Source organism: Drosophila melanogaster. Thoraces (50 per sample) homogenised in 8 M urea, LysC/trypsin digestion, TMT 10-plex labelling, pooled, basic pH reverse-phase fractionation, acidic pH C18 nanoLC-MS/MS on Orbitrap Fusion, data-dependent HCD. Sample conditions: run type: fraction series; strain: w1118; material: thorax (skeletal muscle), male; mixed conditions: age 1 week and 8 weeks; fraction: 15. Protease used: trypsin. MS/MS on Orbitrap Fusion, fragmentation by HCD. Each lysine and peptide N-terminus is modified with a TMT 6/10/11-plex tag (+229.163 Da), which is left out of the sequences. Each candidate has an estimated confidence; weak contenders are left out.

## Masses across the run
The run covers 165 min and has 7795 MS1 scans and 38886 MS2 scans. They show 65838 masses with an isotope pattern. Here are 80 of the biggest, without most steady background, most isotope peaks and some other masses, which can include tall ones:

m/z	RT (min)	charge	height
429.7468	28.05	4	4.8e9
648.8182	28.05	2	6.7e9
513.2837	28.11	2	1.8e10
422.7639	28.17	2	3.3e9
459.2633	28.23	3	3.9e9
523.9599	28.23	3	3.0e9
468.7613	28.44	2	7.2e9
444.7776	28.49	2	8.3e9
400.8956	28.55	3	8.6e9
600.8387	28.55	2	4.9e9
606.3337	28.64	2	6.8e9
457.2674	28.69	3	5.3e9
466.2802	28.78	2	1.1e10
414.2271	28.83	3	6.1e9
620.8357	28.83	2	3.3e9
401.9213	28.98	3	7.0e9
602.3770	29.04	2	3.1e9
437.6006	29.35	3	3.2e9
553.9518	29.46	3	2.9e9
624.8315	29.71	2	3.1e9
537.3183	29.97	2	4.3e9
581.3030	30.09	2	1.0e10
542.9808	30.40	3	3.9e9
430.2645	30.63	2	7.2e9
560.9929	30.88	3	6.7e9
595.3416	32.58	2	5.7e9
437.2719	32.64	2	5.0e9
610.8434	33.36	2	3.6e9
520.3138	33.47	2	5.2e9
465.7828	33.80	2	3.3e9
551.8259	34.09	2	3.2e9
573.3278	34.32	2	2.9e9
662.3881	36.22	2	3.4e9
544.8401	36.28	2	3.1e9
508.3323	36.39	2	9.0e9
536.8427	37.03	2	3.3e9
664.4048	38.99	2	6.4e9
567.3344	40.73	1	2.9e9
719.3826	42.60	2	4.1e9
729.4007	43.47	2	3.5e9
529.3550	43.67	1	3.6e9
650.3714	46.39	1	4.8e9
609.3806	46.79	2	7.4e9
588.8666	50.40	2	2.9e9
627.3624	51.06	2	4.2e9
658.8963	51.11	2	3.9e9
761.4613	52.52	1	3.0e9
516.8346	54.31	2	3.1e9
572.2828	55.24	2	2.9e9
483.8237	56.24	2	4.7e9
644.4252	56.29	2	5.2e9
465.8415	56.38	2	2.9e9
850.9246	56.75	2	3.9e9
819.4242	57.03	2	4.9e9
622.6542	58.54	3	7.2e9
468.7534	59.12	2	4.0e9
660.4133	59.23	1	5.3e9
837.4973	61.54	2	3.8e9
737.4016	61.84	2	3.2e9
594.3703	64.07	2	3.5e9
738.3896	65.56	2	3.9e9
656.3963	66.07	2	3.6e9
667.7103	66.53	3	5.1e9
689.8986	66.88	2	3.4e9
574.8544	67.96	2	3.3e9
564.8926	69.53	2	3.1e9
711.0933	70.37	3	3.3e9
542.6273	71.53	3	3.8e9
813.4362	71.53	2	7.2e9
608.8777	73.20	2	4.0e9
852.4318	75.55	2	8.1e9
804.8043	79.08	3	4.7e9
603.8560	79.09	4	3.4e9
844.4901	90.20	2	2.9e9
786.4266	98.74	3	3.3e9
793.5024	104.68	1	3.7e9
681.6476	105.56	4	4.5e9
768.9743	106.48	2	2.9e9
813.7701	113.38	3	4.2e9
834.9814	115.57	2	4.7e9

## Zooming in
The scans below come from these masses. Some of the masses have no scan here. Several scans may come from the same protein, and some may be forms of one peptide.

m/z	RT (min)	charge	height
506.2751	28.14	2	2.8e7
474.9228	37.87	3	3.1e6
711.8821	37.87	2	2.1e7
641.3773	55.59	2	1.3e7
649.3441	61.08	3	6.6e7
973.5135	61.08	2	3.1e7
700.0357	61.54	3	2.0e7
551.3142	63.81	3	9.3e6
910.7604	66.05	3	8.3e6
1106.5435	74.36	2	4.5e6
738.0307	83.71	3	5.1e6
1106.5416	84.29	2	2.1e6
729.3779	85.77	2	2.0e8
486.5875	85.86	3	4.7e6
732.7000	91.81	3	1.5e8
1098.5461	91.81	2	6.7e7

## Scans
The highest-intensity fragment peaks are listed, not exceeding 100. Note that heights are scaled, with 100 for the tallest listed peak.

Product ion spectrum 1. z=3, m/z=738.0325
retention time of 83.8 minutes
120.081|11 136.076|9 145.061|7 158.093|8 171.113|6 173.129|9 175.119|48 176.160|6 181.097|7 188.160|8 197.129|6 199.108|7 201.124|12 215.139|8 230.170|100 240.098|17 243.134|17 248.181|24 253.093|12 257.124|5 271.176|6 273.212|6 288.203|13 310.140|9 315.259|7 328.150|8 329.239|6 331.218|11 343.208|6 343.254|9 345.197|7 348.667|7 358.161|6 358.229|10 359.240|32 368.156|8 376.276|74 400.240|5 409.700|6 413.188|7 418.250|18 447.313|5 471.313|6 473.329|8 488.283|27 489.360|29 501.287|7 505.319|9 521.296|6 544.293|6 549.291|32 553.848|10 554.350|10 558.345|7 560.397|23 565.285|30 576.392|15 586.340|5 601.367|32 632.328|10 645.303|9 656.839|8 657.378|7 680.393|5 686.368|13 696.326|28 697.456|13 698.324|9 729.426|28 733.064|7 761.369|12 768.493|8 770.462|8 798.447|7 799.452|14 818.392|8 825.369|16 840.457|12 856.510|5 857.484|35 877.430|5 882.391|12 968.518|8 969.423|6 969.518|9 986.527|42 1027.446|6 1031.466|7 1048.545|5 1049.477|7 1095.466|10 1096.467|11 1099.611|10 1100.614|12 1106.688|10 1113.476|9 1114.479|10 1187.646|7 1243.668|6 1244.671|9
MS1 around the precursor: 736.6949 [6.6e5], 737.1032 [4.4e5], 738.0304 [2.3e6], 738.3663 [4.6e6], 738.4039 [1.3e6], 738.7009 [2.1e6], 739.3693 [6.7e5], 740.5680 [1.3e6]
Rank 1: TSMM[Oxidation]EGSGSLEQQLEALR - low; else TSM[Oxidation]MEGSGSLEQQLEALR - low
These differ only in where the modification sits.
Peak labels (top candidate): 175.119 -> y1, 288.203 -> y2, 359.240 -> y3, 488.283 -> y4, 601.367 -> y5, 729.426 -> y6, 857.484 -> y7, 986.527 -> y8, 1099.611 -> y9, 1243.668 -> y11, 331.218 -> b1, 418.250 -> b2, 549.291 -> b3, 696.326 -> b4, 825.369 -> b5, 882.391 -> b6, 969.423 -> b7, 1113.476 -> b9, 158.093 -> y1-NH3, 271.176 -> y2-NH3, 840.457 -> y7-NH3, 968.518 -> y8-H2O, 400.240 -> b2-H2O, 632.328 -> b4-CH4SO, 761.369 -> b5-CH4SO, 818.392 -> b6-CH4SO, 1049.477 -> b9-CH4SO, 1095.466 -> b9-H2O, 521.296 -> a3, 230.170 -> tag ion, 969.518 -> y8-H2O isotope, 1096.467 -> b9-H2O isotope, 1100.614 -> y9 isotope, 1114.479 -> b9 isotope, 1244.671 -> y11 isotope

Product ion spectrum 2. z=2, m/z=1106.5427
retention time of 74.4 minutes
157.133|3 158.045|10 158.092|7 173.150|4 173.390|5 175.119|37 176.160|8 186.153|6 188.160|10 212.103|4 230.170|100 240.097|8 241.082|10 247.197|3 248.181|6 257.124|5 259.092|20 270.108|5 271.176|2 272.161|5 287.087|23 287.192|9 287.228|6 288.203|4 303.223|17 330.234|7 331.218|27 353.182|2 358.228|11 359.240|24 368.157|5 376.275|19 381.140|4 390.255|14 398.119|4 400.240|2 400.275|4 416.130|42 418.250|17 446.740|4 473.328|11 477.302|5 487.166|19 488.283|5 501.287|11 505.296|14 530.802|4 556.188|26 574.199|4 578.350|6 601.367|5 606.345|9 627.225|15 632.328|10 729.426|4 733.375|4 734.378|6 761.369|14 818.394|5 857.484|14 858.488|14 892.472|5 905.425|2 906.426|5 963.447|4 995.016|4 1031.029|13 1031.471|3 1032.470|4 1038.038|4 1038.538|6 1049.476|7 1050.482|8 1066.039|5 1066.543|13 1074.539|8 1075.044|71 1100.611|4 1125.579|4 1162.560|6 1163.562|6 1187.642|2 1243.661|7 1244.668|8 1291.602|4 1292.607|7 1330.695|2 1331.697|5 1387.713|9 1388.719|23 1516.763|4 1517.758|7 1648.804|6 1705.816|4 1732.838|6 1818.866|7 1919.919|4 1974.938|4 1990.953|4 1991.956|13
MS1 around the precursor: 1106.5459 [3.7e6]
Rank 1: TSMM[Oxidation]EGSGSLEQQLEALR - moderate; else TSM[Oxidation]MEGSGSLEQQLEALR - very low
These differ only in where the modification sits.
Peak labels (top candidate): 175.119 -> y1, 288.203 -> y2, 359.240 -> y3, 488.283 -> y4, 601.367 -> y5, 729.426 -> y6, 857.484 -> y7, 1243.661 -> y11, 1330.695 -> y12, 1387.713 -> y13, 1516.763 -> y14, 331.218 -> b1, 418.250 -> b2, 158.092 -> y1-NH3, 271.176 -> y2-NH3, 400.240 -> b2-H2O, 632.328 -> b4-CH4SO, 761.369 -> b5-CH4SO, 818.394 -> b6-CH4SO, 905.425 -> b7-CH4SO, 1049.476 -> b9-CH4SO, 1162.560 -> b10-CH4SO, 1291.602 -> b11-CH4SO, 303.223 -> a1, 390.255 -> a2, 1074.539 -> parent-CH4SO++, 230.170 -> tag ion, 858.488 -> y7 isotope, 1050.482 -> b9-CH4SO isotope, 1163.562 -> b10-CH4SO isotope, 1244.668 -> y11 isotope, 1517.758 -> y14 isotope

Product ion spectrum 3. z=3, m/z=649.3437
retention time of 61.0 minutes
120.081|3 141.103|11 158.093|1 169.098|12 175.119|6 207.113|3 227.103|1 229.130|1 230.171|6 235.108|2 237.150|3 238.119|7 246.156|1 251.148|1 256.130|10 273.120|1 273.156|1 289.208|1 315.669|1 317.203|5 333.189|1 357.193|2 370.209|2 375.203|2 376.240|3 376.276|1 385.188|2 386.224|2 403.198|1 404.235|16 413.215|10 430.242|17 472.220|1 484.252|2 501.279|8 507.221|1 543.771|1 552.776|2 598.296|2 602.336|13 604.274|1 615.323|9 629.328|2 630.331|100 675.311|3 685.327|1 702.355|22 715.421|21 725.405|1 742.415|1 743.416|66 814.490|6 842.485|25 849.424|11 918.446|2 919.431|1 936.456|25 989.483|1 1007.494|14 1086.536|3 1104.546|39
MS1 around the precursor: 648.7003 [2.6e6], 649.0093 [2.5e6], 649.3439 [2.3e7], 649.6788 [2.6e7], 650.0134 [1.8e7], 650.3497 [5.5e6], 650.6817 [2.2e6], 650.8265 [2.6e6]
Rank 1: SSPEIVPASFSNAPSAR - very high
Peak labels: 175.119 -> y1, 246.156 -> y2, 333.189 -> y3, 430.242 -> y4, 615.323 -> y6, 702.355 -> y7, 849.424 -> y8, 936.456 -> y9, 1007.494 -> y10, 1104.546 -> y11, 552.776 -> y11++, 317.203 -> b1, 404.235 -> b2, 630.331 -> b4, 743.416 -> b5, 842.485 -> b6, 158.093 -> y1-NH3, 229.130 -> y2-NH3, 413.215 -> y4-NH3, 207.113 -> y4-NH3++, 484.252 -> y5-NH3, 598.296 -> y6-NH3, 685.327 -> y7-NH3, 918.446 -> y9-H2O, 919.431 -> y9-NH3, 989.483 -> y10-H2O, 1086.536 -> y11-H2O, 543.771 -> y11-H2O++, 386.224 -> b2-H2O, 725.405 -> b5-H2O, 289.208 -> a1, 376.240 -> a2, 602.336 -> a4, 715.421 -> a5, 814.490 -> a6, 141.103 -> int(PA-CO), 169.098 -> int(PA), 227.103 -> int(PE), 235.108 -> int(SF), 238.119 -> int(PAS-H2O), 256.130 -> int(PAS), 273.120 -> int(SNA), 403.198 -> int(PASF), 604.274 -> int(PASFSN), 120.081 -> imm. F, 230.171 -> tag ion

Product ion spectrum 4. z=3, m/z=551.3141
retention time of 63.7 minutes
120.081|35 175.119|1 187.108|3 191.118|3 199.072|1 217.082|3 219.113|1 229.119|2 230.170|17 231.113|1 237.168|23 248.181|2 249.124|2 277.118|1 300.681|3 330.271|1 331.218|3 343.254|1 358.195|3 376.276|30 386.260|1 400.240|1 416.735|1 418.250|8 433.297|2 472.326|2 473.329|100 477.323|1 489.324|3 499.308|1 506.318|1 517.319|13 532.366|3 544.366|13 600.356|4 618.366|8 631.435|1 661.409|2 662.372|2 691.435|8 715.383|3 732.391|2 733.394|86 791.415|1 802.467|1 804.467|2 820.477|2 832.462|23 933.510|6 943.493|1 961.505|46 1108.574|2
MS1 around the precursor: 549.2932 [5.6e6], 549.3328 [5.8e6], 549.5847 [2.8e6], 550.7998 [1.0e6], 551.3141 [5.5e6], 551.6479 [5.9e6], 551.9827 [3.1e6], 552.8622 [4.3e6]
Rank 1: TSVTDVEFAPK - very high
Peak labels: 376.276 -> y1, 473.329 -> y2, 237.168 -> y2++, 544.366 -> y3, 691.435 -> y4, 820.477 -> y5, 331.218 -> b1, 418.250 -> b2, 517.319 -> b3, 618.366 -> b4, 733.394 -> b5, 832.462 -> b6, 961.505 -> b7, 1108.574 -> b8, 802.467 -> y5-H2O, 400.240 -> b2-H2O, 499.308 -> b3-H2O, 600.356 -> b4-H2O, 715.383 -> b5-H2O, 943.493 -> b7-H2O, 489.324 -> a3, 804.467 -> a6, 933.510 -> a7, 187.108 -> int(SV), 191.118 -> int(FA-CO), 199.072 -> int(TD-H2O), 217.082 -> int(TD), 219.113 -> int(FA), 229.119 -> int(VE), 249.124 -> int(EF-CO), 277.118 -> int(EF), 120.081 -> imm. F, 230.170 -> tag ion

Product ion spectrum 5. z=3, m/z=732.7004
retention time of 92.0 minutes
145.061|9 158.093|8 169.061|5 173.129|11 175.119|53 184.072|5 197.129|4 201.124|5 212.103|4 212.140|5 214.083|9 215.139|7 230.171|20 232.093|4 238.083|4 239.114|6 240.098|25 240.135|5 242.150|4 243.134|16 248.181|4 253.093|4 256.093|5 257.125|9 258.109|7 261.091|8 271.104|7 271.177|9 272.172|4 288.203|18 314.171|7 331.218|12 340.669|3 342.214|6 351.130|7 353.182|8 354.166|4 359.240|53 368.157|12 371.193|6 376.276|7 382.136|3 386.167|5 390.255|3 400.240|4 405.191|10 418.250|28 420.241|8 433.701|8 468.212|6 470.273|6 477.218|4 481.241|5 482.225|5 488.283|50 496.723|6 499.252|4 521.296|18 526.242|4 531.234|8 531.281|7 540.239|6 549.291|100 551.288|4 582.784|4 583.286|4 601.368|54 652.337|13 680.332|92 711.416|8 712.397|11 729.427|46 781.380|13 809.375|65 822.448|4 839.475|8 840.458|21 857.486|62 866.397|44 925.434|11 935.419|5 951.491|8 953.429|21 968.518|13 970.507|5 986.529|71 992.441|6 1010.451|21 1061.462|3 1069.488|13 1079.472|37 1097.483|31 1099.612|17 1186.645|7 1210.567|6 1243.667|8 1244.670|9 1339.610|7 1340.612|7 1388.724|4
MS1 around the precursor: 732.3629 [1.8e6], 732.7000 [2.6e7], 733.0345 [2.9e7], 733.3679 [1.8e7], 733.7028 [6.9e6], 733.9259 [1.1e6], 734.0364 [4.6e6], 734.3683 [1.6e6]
Rank 1: TSMMEGSGSLEQQLEALR - very high
Peak labels: 175.119 -> y1, 288.203 -> y2, 359.240 -> y3, 488.283 -> y4, 601.368 -> y5, 729.427 -> y6, 857.486 -> y7, 986.529 -> y8, 1099.612 -> y9, 1186.645 -> y10, 1243.667 -> y11, 331.218 -> b1, 418.250 -> b2, 549.291 -> b3, 680.332 -> b4, 809.375 -> b5, 866.397 -> b6, 953.429 -> b7, 1010.451 -> b8, 1097.483 -> b9, 1210.567 -> b10, 1339.610 -> b11, 158.093 -> y1-NH3, 271.177 -> y2-NH3, 342.214 -> y3-NH3, 470.273 -> y4-H2O, 711.416 -> y6-H2O, 712.397 -> y6-NH3, 839.475 -> y7-H2O, 840.458 -> y7-NH3, 420.241 -> y7-H2O++, 968.518 -> y8-H2O, 400.240 -> b2-H2O, 531.281 -> b3-H2O, 935.419 -> b7-H2O, 992.441 -> b8-H2O, 1079.472 -> b9-H2O, 390.255 -> a2, 521.296 -> a3, 652.337 -> a4, 781.380 -> a5, 925.434 -> a7, 1069.488 -> a9, 145.061 -> int(GS), 173.129 -> int(SL-CO), 201.124 -> int(SL), 214.083 -> int(SGS-H2O), 215.139 -> int(LE-CO), 232.093 -> int(SGS), 240.098 -> int(EQ-H2O), 242.150 -> int(QL), 243.134 -> int(LE), 257.125 -> int(QQ), 258.109 -> int(EQ), 261.091 -> int(ME), 314.171 -> int(LEA), 353.182 -> int(LEQ-H2O), 368.157 -> int(EQQ-H2O), 371.193 -> int(LEQ), 386.167 -> int(EQQ), 499.252 -> int(LEQQ), 230.171 -> tag ion, 1244.670 -> y11 isotope, 1340.612 -> b11 isotope

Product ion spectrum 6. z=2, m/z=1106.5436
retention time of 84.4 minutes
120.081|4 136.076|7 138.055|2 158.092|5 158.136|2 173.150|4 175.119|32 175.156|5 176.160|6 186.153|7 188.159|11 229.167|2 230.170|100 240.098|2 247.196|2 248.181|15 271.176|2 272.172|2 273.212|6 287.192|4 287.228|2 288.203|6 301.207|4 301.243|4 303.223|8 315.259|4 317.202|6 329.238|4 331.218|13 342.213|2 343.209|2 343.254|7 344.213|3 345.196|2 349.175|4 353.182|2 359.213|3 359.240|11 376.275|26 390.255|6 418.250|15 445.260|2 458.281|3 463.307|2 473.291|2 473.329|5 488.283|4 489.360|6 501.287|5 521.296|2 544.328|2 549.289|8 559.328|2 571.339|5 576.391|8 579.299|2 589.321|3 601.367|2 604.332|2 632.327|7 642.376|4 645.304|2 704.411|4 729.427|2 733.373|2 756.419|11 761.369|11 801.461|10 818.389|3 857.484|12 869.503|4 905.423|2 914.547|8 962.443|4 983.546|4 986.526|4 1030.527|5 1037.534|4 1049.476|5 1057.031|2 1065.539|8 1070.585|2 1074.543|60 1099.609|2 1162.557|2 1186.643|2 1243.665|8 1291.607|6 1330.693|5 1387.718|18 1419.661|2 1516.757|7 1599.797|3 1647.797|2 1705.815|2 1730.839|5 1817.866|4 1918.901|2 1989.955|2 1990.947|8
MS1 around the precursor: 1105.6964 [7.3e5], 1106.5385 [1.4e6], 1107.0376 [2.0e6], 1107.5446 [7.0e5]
Against scan 5, the neutral mass is about 15.99 Da heavier. The peaks in common include scan 5's y4, y5, y6, y7, y8, y9, y10 and y11.
Rank 1: TSMM[Oxidation]EGSGSLEQQLEALR - high; else TSM[Oxidation]MEGSGSLEQQLEALR - very low
These differ only in where the modification sits.
Peak labels (top candidate): 175.119 -> y1, 288.203 -> y2, 359.240 -> y3, 488.283 -> y4, 601.367 -> y5, 729.427 -> y6, 857.484 -> y7, 986.526 -> y8, 1099.609 -> y9, 1186.643 -> y10, 1243.665 -> y11, 1330.693 -> y12, 1387.718 -> y13, 1516.757 -> y14, 331.218 -> b1, 418.250 -> b2, 549.289 -> b3, 158.092 -> y1-NH3, 271.176 -> y2-NH3, 342.213 -> y3-NH3, 1599.797 -> y15-CH4SO, 1730.839 -> y16-CH4SO, 1817.866 -> y17-CH4SO, 632.327 -> b4-CH4SO, 761.369 -> b5-CH4SO, 818.389 -> b6-CH4SO, 905.423 -> b7-CH4SO, 962.443 -> b8-CH4SO, 1049.476 -> b9-CH4SO, 1162.557 -> b10-CH4SO, 1291.607 -> b11-CH4SO, 1419.661 -> b12-CH4SO, 303.223 -> a1, 390.255 -> a2, 521.296 -> a3, 1074.543 -> parent-CH4SO++, 230.170 -> tag ion

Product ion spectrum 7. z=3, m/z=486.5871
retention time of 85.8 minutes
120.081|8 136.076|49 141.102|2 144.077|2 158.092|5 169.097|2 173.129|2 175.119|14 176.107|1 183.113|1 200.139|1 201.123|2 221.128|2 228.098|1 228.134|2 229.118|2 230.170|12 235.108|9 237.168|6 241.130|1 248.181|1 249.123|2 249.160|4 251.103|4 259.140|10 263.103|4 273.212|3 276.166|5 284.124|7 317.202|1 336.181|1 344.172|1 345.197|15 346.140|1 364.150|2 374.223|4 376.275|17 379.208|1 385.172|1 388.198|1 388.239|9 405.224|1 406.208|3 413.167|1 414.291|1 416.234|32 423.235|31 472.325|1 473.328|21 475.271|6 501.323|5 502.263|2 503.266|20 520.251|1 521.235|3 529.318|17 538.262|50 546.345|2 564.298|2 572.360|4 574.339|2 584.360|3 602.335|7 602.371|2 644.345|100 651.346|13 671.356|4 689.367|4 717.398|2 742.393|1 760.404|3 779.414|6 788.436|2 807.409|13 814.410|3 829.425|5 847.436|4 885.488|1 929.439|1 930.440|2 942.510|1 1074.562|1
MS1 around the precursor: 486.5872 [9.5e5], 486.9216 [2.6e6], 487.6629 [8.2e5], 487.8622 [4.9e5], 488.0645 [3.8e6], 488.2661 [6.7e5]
Rank 1: DALDYIDFTR - very high
Peak labels: 175.119 -> y1, 276.166 -> y2, 423.235 -> y3, 538.262 -> y4, 651.346 -> y5, 814.410 -> y6, 929.439 -> y7, 345.197 -> b1, 416.234 -> b2, 529.318 -> b3, 644.345 -> b4, 807.409 -> b5, 158.092 -> y1-NH3, 259.140 -> y2-NH3, 405.224 -> y3-H2O, 406.208 -> y3-NH3, 520.251 -> y4-H2O, 521.235 -> y4-NH3, 317.202 -> a1, 388.239 -> a2, 501.323 -> a3, 779.414 -> a5, 201.123 -> int(LD-CO), 221.128 -> int(FT-CO), 229.118 -> int(LD), 235.108 -> int(DF-CO), 249.123 -> int(FT), 263.103 -> int(DF), 346.140 -> int(DFT-H2O), 364.150 -> int(DFT), 120.081 -> imm. F, 136.076 -> imm. Y, 230.170 -> tag ion

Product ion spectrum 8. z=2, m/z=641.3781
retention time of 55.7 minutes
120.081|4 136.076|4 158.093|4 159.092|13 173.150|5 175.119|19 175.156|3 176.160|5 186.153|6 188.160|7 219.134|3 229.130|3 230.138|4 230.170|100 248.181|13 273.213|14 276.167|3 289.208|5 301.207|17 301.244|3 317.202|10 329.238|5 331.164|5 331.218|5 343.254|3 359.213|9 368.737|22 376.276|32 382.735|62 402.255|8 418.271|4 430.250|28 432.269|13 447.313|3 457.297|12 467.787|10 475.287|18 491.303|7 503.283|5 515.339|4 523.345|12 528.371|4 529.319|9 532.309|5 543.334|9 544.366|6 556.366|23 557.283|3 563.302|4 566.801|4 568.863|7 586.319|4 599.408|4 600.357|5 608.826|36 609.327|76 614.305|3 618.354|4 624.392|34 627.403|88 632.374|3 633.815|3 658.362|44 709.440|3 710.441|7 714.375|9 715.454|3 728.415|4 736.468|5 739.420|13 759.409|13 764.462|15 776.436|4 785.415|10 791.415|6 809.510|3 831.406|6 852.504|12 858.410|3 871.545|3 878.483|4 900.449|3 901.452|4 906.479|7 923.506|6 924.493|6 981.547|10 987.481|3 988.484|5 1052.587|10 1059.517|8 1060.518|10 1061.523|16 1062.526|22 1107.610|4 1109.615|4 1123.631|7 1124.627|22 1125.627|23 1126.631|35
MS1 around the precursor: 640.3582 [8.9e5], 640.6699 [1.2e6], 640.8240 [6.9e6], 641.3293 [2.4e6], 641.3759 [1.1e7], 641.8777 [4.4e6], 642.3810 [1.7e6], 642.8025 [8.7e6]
Rank 1: AELDTFK - very high
Peak labels: 376.276 -> y1, 523.345 -> y2, 624.392 -> y3, 739.420 -> y4, 852.504 -> y5, 981.547 -> y6, 301.207 -> b1, 430.250 -> b2, 543.334 -> b3, 658.362 -> b4, 759.409 -> b5, 906.479 -> b6, 273.213 -> a1, 402.255 -> a2, 515.339 -> a3, 878.483 -> a6, 632.374 -> parent-H2O++, 120.081 -> imm. F, 230.170 -> tag ion

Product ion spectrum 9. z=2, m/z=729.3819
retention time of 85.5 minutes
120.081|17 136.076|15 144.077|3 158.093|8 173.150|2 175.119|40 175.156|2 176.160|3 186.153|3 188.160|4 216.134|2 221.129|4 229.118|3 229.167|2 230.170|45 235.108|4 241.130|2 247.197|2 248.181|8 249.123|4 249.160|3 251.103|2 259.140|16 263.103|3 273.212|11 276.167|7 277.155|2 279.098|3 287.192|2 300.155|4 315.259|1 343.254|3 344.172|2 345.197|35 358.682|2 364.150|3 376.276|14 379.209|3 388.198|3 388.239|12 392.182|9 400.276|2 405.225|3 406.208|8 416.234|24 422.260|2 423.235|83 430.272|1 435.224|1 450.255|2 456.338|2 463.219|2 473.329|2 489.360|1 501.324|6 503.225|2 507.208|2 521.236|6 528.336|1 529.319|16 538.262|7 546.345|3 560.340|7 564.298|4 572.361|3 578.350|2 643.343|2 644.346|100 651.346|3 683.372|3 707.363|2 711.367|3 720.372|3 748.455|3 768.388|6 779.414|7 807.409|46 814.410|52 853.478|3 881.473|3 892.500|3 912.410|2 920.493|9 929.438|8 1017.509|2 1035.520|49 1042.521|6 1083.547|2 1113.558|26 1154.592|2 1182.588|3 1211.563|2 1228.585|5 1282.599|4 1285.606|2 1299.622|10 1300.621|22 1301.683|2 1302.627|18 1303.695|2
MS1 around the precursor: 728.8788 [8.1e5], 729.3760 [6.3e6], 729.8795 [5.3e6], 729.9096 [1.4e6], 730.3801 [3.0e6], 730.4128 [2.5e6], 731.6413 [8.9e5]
Same neutral mass as scan 7, at another charge and at about the same time. Recurring here: that scan's b5, y1, y2, y3, y4, y5, y6 and y7.
Rank 1: DALDYIDFTR - high
Peak labels: 175.119 -> y1, 276.167 -> y2, 423.235 -> y3, 538.262 -> y4, 651.346 -> y5, 814.410 -> y6, 929.438 -> y7, 1042.521 -> y8, 1113.558 -> y9, 345.197 -> b1, 416.234 -> b2, 529.319 -> b3, 644.346 -> b4, 807.409 -> b5, 920.493 -> b6, 1035.520 -> b7, 1182.588 -> b8, 158.093 -> y1-NH3, 259.140 -> y2-NH3, 405.225 -> y3-H2O, 406.208 -> y3-NH3, 521.236 -> y4-NH3, 912.410 -> y7-NH3, 1017.509 -> b7-H2O, 388.239 -> a2, 501.324 -> a3, 779.414 -> a5, 892.500 -> a6, 1154.592 -> a8, 720.372 -> parent-H2O++, 221.129 -> int(FT-CO), 229.118 -> int(LD), 235.108 -> int(DF-CO), 249.123 -> int(FT), 249.160 -> int(YI-CO), 251.103 -> int(DY-CO), 263.103 -> int(DF), 277.155 -> int(YI), 279.098 -> int(DY), 300.155 -> int(ALD), 364.150 -> int(DFT), 392.182 -> int(LDY), 463.219 -> int(ALDY), 507.208 -> int(DYID), 120.081 -> imm. F, 136.076 -> imm. Y, 230.170 -> tag ion

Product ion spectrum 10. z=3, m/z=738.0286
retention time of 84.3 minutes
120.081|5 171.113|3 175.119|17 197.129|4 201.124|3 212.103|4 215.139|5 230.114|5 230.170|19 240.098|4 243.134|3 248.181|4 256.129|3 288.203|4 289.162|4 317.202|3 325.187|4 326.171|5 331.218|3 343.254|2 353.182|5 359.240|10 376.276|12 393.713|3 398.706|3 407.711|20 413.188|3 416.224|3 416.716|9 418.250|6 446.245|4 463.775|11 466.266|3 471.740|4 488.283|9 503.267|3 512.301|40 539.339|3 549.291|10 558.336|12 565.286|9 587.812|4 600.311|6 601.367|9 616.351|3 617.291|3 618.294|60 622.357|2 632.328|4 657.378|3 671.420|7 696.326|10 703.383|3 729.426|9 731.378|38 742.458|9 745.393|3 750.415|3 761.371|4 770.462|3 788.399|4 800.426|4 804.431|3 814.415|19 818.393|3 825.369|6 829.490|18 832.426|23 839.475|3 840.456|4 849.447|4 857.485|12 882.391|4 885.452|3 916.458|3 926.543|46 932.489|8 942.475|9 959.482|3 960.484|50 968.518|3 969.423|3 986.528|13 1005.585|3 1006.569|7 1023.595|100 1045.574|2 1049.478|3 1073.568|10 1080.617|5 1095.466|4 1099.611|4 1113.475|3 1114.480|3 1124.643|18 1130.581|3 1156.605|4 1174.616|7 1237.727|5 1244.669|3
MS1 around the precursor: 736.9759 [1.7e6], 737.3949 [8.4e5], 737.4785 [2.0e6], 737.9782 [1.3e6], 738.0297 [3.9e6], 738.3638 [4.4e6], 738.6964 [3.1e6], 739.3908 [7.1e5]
Same neutral mass as scan 6, in a different charge state and at about the same time. Shared peaks include scan 6's y2, y3, y4, y5, y6, y7, y8 and y9.
Rank 1: TSMM[Oxidation]EGSGSLEQQLEALR - low; else TSM[Oxidation]MEGSGSLEQQLEALR - low
These differ only in where the modification sits.
Peak labels (top candidate): 175.119 -> y1, 288.203 -> y2, 359.240 -> y3, 488.283 -> y4, 601.367 -> y5, 729.426 -> y6, 857.485 -> y7, 986.528 -> y8, 1099.611 -> y9, 331.218 -> b1, 418.250 -> b2, 549.291 -> b3, 696.326 -> b4, 825.369 -> b5, 882.391 -> b6, 969.423 -> b7, 1113.475 -> b9, 839.475 -> y7-H2O, 840.456 -> y7-NH3, 968.518 -> y8-H2O, 632.328 -> b4-CH4SO, 761.371 -> b5-CH4SO, 818.393 -> b6-CH4SO, 1049.478 -> b9-CH4SO, 1095.466 -> b9-H2O, 230.170 -> tag ion, 1114.480 -> b9 isotope

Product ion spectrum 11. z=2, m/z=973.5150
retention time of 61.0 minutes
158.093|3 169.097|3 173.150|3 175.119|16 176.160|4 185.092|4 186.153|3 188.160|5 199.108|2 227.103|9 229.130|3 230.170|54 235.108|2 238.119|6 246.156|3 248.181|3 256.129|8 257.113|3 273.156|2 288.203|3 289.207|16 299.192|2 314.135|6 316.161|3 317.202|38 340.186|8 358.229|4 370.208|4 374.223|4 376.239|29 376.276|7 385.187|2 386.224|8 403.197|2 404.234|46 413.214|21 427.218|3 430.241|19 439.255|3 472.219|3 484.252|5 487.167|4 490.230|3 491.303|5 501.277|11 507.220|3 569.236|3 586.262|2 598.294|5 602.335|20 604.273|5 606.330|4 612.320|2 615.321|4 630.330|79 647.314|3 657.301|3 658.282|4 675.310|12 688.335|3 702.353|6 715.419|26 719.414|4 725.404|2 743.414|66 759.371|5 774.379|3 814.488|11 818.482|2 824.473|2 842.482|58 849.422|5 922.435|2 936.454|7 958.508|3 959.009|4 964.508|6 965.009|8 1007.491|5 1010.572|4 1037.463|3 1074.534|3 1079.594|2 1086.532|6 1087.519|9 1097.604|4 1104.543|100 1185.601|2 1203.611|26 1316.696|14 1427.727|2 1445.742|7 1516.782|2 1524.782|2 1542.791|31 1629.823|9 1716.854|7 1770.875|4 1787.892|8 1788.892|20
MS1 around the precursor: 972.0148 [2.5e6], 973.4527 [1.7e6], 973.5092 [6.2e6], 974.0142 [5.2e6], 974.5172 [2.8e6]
The same neutral mass as scan 3, in a different charge state and at about the same time. Recurring here: that scan's y2, y4, y6, y7, y8, y9, y10 and y11.
Rank 1: SSPEIVPASFSNAPSAR - very high
Peak labels: 175.119 -> y1, 246.156 -> y2, 430.241 -> y4, 615.321 -> y6, 702.353 -> y7, 849.422 -> y8, 936.454 -> y9, 1007.491 -> y10, 1104.543 -> y11, 1203.611 -> y12, 1316.696 -> y13, 1542.791 -> y15, 1629.823 -> y16, 317.202 -> b1, 404.234 -> b2, 630.330 -> b4, 743.414 -> b5, 842.482 -> b6, 1010.572 -> b8, 1097.604 -> b9, 1445.742 -> b12, 1516.782 -> b13, 158.093 -> y1-NH3, 229.130 -> y2-NH3, 316.161 -> y3-NH3, 413.214 -> y4-NH3, 484.252 -> y5-NH3, 598.294 -> y6-NH3, 1086.532 -> y11-H2O, 1087.519 -> y11-NH3, 1185.601 -> y12-H2O, 1524.782 -> y15-H2O, 386.224 -> b2-H2O, 612.320 -> b4-H2O, 725.404 -> b5-H2O, 824.473 -> b6-H2O, 1079.594 -> b9-H2O, 1427.727 -> b12-H2O, 289.207 -> a1, 376.239 -> a2, 602.335 -> a4, 715.419 -> a5, 814.488 -> a6, 964.508 -> parent-H2O++, 169.097 -> int(PA), 185.092 -> int(SP), 199.108 -> int(PE-CO), 227.103 -> int(PE), 235.108 -> int(SF), 238.119 -> int(PAS-H2O), 256.129 -> int(PAS), 314.135 -> int(SPE), 340.186 -> int(PEI), 403.197 -> int(PASF), 427.218 -> int(SPEI), 439.255 -> int(PEIV), 490.230 -> int(PASFS), 604.273 -> int(PASFSN), 230.170 -> tag ion, 965.009 -> parent-H2O++ isotope

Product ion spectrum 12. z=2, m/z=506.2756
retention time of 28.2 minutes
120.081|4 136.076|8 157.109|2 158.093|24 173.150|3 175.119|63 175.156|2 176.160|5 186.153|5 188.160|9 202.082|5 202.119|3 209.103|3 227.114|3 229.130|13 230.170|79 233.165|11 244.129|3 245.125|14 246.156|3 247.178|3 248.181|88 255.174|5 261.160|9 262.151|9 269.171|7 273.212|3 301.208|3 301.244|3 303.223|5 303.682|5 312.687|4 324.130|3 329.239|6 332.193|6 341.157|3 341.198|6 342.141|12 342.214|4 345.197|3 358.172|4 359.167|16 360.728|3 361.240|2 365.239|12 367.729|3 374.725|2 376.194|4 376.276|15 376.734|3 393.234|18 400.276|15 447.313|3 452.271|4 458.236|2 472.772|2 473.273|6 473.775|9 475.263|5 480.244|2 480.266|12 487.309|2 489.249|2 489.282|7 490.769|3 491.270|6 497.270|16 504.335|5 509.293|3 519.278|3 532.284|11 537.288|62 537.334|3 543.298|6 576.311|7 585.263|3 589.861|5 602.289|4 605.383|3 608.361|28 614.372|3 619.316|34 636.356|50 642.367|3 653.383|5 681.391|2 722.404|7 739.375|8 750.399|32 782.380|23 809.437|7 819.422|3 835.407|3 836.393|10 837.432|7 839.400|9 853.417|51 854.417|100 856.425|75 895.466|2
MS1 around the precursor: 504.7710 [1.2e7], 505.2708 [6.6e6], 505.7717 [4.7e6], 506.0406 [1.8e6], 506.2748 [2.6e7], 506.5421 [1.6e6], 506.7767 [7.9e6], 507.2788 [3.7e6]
Rank 1: YSGVNSR - very high
Peak labels: 175.119 -> y1, 262.151 -> y2, 376.194 -> y3, 475.263 -> y4, 532.284 -> y5, 619.316 -> y6, 393.234 -> b1, 480.266 -> b2, 537.288 -> b3, 636.356 -> b4, 750.399 -> b5, 837.432 -> b6, 157.109 -> y1-H2O, 158.093 -> y1-NH3, 245.125 -> y2-NH3, 359.167 -> y3-NH3, 458.236 -> y4-NH3, 229.130 -> y4-H2O++, 602.289 -> y6-NH3, 519.278 -> b3-H2O, 819.422 -> b6-H2O, 365.239 -> a1, 452.271 -> a2, 509.293 -> a3, 608.361 -> a4, 722.404 -> a5, 809.437 -> a6, 497.270 -> parent-H2O++, 244.129 -> int(SGV), 358.172 -> int(SGVN), 136.076 -> imm. Y, 230.170 -> tag ion

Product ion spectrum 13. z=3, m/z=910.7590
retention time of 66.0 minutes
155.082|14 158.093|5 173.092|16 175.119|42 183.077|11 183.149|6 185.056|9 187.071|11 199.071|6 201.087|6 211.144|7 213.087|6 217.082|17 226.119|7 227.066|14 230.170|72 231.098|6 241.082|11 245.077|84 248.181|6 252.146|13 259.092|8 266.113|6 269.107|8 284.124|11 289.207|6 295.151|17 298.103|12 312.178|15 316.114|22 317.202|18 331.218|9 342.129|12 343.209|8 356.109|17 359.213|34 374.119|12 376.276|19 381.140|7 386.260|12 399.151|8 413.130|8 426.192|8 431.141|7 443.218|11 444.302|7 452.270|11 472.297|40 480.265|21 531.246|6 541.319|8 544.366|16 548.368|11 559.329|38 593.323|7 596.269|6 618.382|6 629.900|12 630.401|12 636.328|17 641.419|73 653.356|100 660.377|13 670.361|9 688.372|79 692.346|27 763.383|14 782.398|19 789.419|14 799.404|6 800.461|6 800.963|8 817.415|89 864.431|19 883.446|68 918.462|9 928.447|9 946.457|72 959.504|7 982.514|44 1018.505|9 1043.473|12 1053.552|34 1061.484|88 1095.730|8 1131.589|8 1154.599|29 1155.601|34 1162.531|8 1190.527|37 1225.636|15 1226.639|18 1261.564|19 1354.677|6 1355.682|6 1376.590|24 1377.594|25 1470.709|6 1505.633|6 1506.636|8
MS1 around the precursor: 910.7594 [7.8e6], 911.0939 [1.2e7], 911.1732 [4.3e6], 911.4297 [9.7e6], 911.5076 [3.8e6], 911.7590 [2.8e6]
Rank 1: ELSEEEDEADEATAVTEPLMHR - very high
Peak labels: 175.119 -> y1, 312.178 -> y2, 443.218 -> y3, 653.356 -> y5, 782.398 -> y6, 883.446 -> y7, 982.514 -> y8, 1053.552 -> y9, 1154.599 -> y10, 1225.636 -> y11, 1354.677 -> y12, 359.213 -> b1, 472.297 -> b2, 559.329 -> b3, 688.372 -> b4, 817.415 -> b5, 946.457 -> b6, 1061.484 -> b7, 1190.527 -> b8, 1261.564 -> b9, 1376.590 -> b10, 1505.633 -> b11, 158.093 -> y1-NH3, 295.151 -> y2-NH3, 426.192 -> y3-NH3, 636.328 -> y5-NH3, 541.319 -> b3-H2O, 670.361 -> b4-H2O, 799.404 -> b5-H2O, 928.447 -> b6-H2O, 1043.473 -> b7-H2O, 331.218 -> a1, 444.302 -> a2, 660.377 -> a4, 789.419 -> a5, 918.462 -> a6, 1162.531 -> a8, 155.082 -> int(AT-H2O), 173.092 -> int(AT), 183.077 -> int(EA-H2O), 183.149 -> int(PL-CO), 187.071 -> int(AD), 199.071 -> int(SE-H2O), 201.087 -> int(EA), 211.144 -> int(PL), 213.087 -> int(TE-H2O), 217.082 -> int(SE), 227.066 -> int(ED-H2O), 231.098 -> int(TE), 241.082 -> int(EE-H2O), 245.077 -> int(ED), 259.092 -> int(EE), 269.107 -> int(MH), 298.103 -> int(DEA-H2O), 316.114 -> int(DEA), 356.109 -> int(EED-H2O), 374.119 -> int(EED), 431.141 -> int(DEAD), 230.170 -> tag ion, 1155.601 -> y10 isotope, 1226.639 -> y11 isotope, 1355.682 -> y12 isotope, 1377.594 -> b10 isotope, 1506.636 -> b11 isotope

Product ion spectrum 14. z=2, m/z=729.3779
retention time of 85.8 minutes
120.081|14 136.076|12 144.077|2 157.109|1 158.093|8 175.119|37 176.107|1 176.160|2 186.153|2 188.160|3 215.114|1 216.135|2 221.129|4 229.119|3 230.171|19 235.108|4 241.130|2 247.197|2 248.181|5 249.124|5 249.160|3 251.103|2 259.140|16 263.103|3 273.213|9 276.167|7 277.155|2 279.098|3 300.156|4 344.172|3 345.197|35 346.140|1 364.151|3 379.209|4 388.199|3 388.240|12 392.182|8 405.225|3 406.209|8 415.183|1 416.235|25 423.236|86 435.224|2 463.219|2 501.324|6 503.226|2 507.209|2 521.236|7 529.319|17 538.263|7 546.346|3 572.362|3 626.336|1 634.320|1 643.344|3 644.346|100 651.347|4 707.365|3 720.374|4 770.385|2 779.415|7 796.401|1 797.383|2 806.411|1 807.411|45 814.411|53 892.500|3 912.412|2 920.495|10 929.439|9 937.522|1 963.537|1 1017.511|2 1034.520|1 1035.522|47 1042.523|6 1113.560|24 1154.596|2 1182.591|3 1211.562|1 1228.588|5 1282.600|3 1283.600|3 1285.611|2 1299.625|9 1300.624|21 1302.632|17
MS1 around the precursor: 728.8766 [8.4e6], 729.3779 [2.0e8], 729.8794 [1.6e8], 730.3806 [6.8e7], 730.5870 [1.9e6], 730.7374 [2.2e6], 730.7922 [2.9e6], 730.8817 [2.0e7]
The same neutral mass as scan 7, at another charge and at about the same time. Shared peaks include scan 7's b5, y1, y2, y3, y4, y5, y6 and y7.
Rank 1: DALDYIDFTR - very high
Peak labels: 175.119 -> y1, 276.167 -> y2, 423.236 -> y3, 538.263 -> y4, 651.347 -> y5, 814.411 -> y6, 929.439 -> y7, 1042.523 -> y8, 1113.560 -> y9, 345.197 -> b1, 416.235 -> b2, 529.319 -> b3, 644.346 -> b4, 807.411 -> b5, 920.495 -> b6, 1035.522 -> b7, 1182.591 -> b8, 157.109 -> y1-H2O, 158.093 -> y1-NH3, 259.140 -> y2-NH3, 405.225 -> y3-H2O, 406.209 -> y3-NH3, 521.236 -> y4-NH3, 634.320 -> y5-NH3, 796.401 -> y6-H2O, 797.383 -> y6-NH3, 912.412 -> y7-NH3, 626.336 -> b4-H2O, 1017.511 -> b7-H2O, 388.240 -> a2, 501.324 -> a3, 779.415 -> a5, 892.500 -> a6, 1154.596 -> a8, 720.374 -> parent-H2O++, 221.129 -> int(FT-CO), 229.119 -> int(LD), 235.108 -> int(DF-CO), 249.124 -> int(FT), 249.160 -> int(YI-CO), 251.103 -> int(DY-CO), 263.103 -> int(DF), 277.155 -> int(YI), 279.098 -> int(DY), 300.156 -> int(ALD), 346.140 -> int(DFT-H2O), 364.151 -> int(DFT), 392.182 -> int(LDY), 463.219 -> int(ALDY), 507.209 -> int(DYID), 120.081 -> imm. F, 136.076 -> imm. Y, 230.171 -> tag ion

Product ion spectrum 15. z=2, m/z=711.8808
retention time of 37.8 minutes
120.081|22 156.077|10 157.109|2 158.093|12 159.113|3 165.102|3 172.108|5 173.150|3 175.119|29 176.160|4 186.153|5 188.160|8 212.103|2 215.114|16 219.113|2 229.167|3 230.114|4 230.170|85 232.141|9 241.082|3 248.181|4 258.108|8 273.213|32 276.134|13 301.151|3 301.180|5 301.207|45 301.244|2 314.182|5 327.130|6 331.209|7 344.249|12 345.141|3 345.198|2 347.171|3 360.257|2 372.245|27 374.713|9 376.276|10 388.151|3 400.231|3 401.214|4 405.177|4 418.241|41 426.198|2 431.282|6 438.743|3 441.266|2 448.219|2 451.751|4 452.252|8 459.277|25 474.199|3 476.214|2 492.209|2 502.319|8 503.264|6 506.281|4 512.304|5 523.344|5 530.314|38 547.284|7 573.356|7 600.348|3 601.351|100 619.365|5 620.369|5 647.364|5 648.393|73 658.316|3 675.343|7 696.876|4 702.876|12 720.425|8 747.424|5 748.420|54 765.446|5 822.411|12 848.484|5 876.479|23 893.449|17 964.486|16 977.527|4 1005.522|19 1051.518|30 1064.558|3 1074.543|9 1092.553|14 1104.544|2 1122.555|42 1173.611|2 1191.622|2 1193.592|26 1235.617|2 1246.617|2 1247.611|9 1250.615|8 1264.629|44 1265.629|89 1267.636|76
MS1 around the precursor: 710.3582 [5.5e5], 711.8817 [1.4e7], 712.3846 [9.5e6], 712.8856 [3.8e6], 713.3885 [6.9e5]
Rank 1: AASAAFQESVGR - very high
Peak labels: 175.119 -> y1, 232.141 -> y2, 331.209 -> y3, 418.241 -> y4, 547.284 -> y5, 675.343 -> y6, 822.411 -> y7, 893.449 -> y8, 964.486 -> y9, 1051.518 -> y10, 1122.555 -> y11, 301.207 -> b1, 372.245 -> b2, 459.277 -> b3, 530.314 -> b4, 601.351 -> b5, 748.420 -> b6, 876.479 -> b7, 1005.522 -> b8, 1092.553 -> b9, 1191.622 -> b10, 157.109 -> y1-H2O, 158.093 -> y1-NH3, 215.114 -> y2-NH3, 314.182 -> y3-NH3, 400.231 -> y4-H2O, 401.214 -> y4-NH3, 658.316 -> y6-NH3, 1104.544 -> y11-H2O, 441.266 -> b3-H2O, 512.304 -> b4-H2O, 1074.543 -> b9-H2O, 1173.611 -> b10-H2O, 273.213 -> a1, 344.249 -> a2, 431.282 -> a3, 502.319 -> a4, 573.356 -> a5, 720.425 -> a6, 848.484 -> a7, 977.527 -> a8, 1064.558 -> a9, 702.876 -> parent-H2O++, 212.103 -> int(ASA-H2O), 219.113 -> int(AF), 230.114 -> int(ASA), 258.108 -> int(QE), 276.134 -> int(FQ), 301.151 -> int(ASAA), 327.130 -> int(QES-H2O), 345.141 -> int(QES), 347.171 -> int(AFQ), 405.177 -> int(FQE), 476.214 -> int(AFQE), 492.209 -> int(FQES), 120.081 -> imm. F, 230.170 -> tag ion

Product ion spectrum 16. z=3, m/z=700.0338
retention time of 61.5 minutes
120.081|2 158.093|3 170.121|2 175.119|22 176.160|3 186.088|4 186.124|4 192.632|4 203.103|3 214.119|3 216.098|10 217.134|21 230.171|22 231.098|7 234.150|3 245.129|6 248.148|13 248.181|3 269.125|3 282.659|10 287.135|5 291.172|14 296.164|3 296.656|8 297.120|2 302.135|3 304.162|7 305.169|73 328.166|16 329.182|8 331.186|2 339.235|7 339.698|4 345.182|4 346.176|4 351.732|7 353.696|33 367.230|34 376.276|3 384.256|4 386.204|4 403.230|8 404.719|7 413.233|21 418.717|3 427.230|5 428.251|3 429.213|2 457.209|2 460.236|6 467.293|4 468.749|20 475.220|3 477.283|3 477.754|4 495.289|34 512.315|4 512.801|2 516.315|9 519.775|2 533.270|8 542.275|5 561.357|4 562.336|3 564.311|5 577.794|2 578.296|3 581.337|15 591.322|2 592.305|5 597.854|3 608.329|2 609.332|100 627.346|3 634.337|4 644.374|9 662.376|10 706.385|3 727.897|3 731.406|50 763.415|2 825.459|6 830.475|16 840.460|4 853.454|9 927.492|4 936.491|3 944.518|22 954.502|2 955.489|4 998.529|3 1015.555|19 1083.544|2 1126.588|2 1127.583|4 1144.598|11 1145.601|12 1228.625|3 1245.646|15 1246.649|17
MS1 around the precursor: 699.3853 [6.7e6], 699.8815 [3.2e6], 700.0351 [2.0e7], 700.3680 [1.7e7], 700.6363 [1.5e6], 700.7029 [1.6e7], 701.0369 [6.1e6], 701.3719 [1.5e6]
Rank 1: HQNPFTEANVSQLVER - very high
Peak labels: 175.119 -> y1, 304.162 -> y2, 403.230 -> y3, 516.315 -> y4, 644.374 -> y5, 731.406 -> y6, 830.475 -> y7, 944.518 -> y8, 1015.555 -> y9, 1144.598 -> y10, 1245.646 -> y11, 367.230 -> b1, 495.289 -> b2, 248.148 -> b2++, 609.332 -> b3, 305.169 -> b3++, 706.385 -> b4, 353.696 -> b4++, 853.454 -> b5, 427.230 -> b5++, 954.502 -> b6, 477.754 -> b6++, 1083.544 -> b7, 542.275 -> b7++, 577.794 -> b8++, 158.093 -> y1-NH3, 287.135 -> y2-NH3, 386.204 -> y3-NH3, 627.346 -> y5-NH3, 927.492 -> y8-NH3, 998.529 -> y9-NH3, 1126.588 -> y10-H2O, 1228.625 -> y11-NH3, 477.283 -> b2-H2O, 591.322 -> b3-H2O, 592.305 -> b3-NH3, 296.164 -> b3-H2O++, 296.656 -> b3-NH3++, 345.182 -> b4-NH3++, 418.717 -> b5-NH3++, 936.491 -> b6-H2O, 468.749 -> b6-H2O++, 533.270 -> b7-H2O++, 339.235 -> a1, 467.293 -> a2, 581.337 -> a3, 825.459 -> a5, 186.088 -> int(AN), 186.124 -> int(NV-CO), 203.103 -> int(TE-CO), 214.119 -> int(NV), 216.098 -> int(SQ), 217.134 -> int(PF-CO), 231.098 -> int(TE), 245.129 -> int(PF), 302.135 -> int(TEA), 328.166 -> int(PFT-H2O), 329.182 -> int(SQL), 346.176 -> int(PFT), 428.251 -> int(VSQL), 429.213 -> int(NVSQ), 475.220 -> int(PFTE), 120.081 -> imm. F, 230.171 -> tag ion, 578.296 -> b8++ isotope, 1145.601 -> y10 isotope, 1246.649 -> y11 isotope

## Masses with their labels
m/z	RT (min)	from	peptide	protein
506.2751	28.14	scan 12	YSGVNSR	Spar
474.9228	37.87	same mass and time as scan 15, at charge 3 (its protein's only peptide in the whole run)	AASAAFQESVGR	Tbcd (rests on one peptide)
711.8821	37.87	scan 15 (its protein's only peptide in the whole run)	AASAAFQESVGR	Tbcd (rests on one peptide)
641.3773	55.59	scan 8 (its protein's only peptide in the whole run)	AELDTFK	Ccdc6 (rests on one peptide)
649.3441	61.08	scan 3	SSPEIVPASFSNAPSAR	Spar
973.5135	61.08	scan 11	SSPEIVPASFSNAPSAR	Spar
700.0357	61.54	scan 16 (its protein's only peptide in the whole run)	HQNPFTEANVSQLVER	Lipt1 (rests on one peptide)
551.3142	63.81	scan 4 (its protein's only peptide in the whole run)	TSVTDVEFAPK	Nup44A (rests on one peptide)
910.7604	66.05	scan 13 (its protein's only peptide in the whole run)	ELSEEEDEADEATAVTEPLMHR	Ac76E (rests on one peptide)
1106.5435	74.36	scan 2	TSMM[Oxidation]EGSGSLEQQLEALR (site uncertain)	alpha-Spec
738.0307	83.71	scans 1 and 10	TSMM[Oxidation]EGSGSLEQQLEALR (site uncertain)	alpha-Spec
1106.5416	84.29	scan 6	TSMM[Oxidation]EGSGSLEQQLEALR (site uncertain)	alpha-Spec
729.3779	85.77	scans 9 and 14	DALDYIDFTR	alpha-Spec
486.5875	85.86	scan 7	DALDYIDFTR	alpha-Spec
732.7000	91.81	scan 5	TSMMEGSGSLEQQLEALR	alpha-Spec
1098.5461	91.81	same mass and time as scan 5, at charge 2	TSMMEGSGSLEQQLEALR	alpha-Spec

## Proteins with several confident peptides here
- Scans 1, 2, 5, 6, 7, 9, 10 and 14: 2 peptides of Spectrin alpha chain (alpha-Spec, P13395). These scans cover residues 2174-2191 and 2401-2410 of its 2415 residues.
- Scans 3, 11 and 12: 2 peptides of RE25571p (Spar, Q8SWU4). These scans cover residues 91-107 and 399-405 of its 445 residues.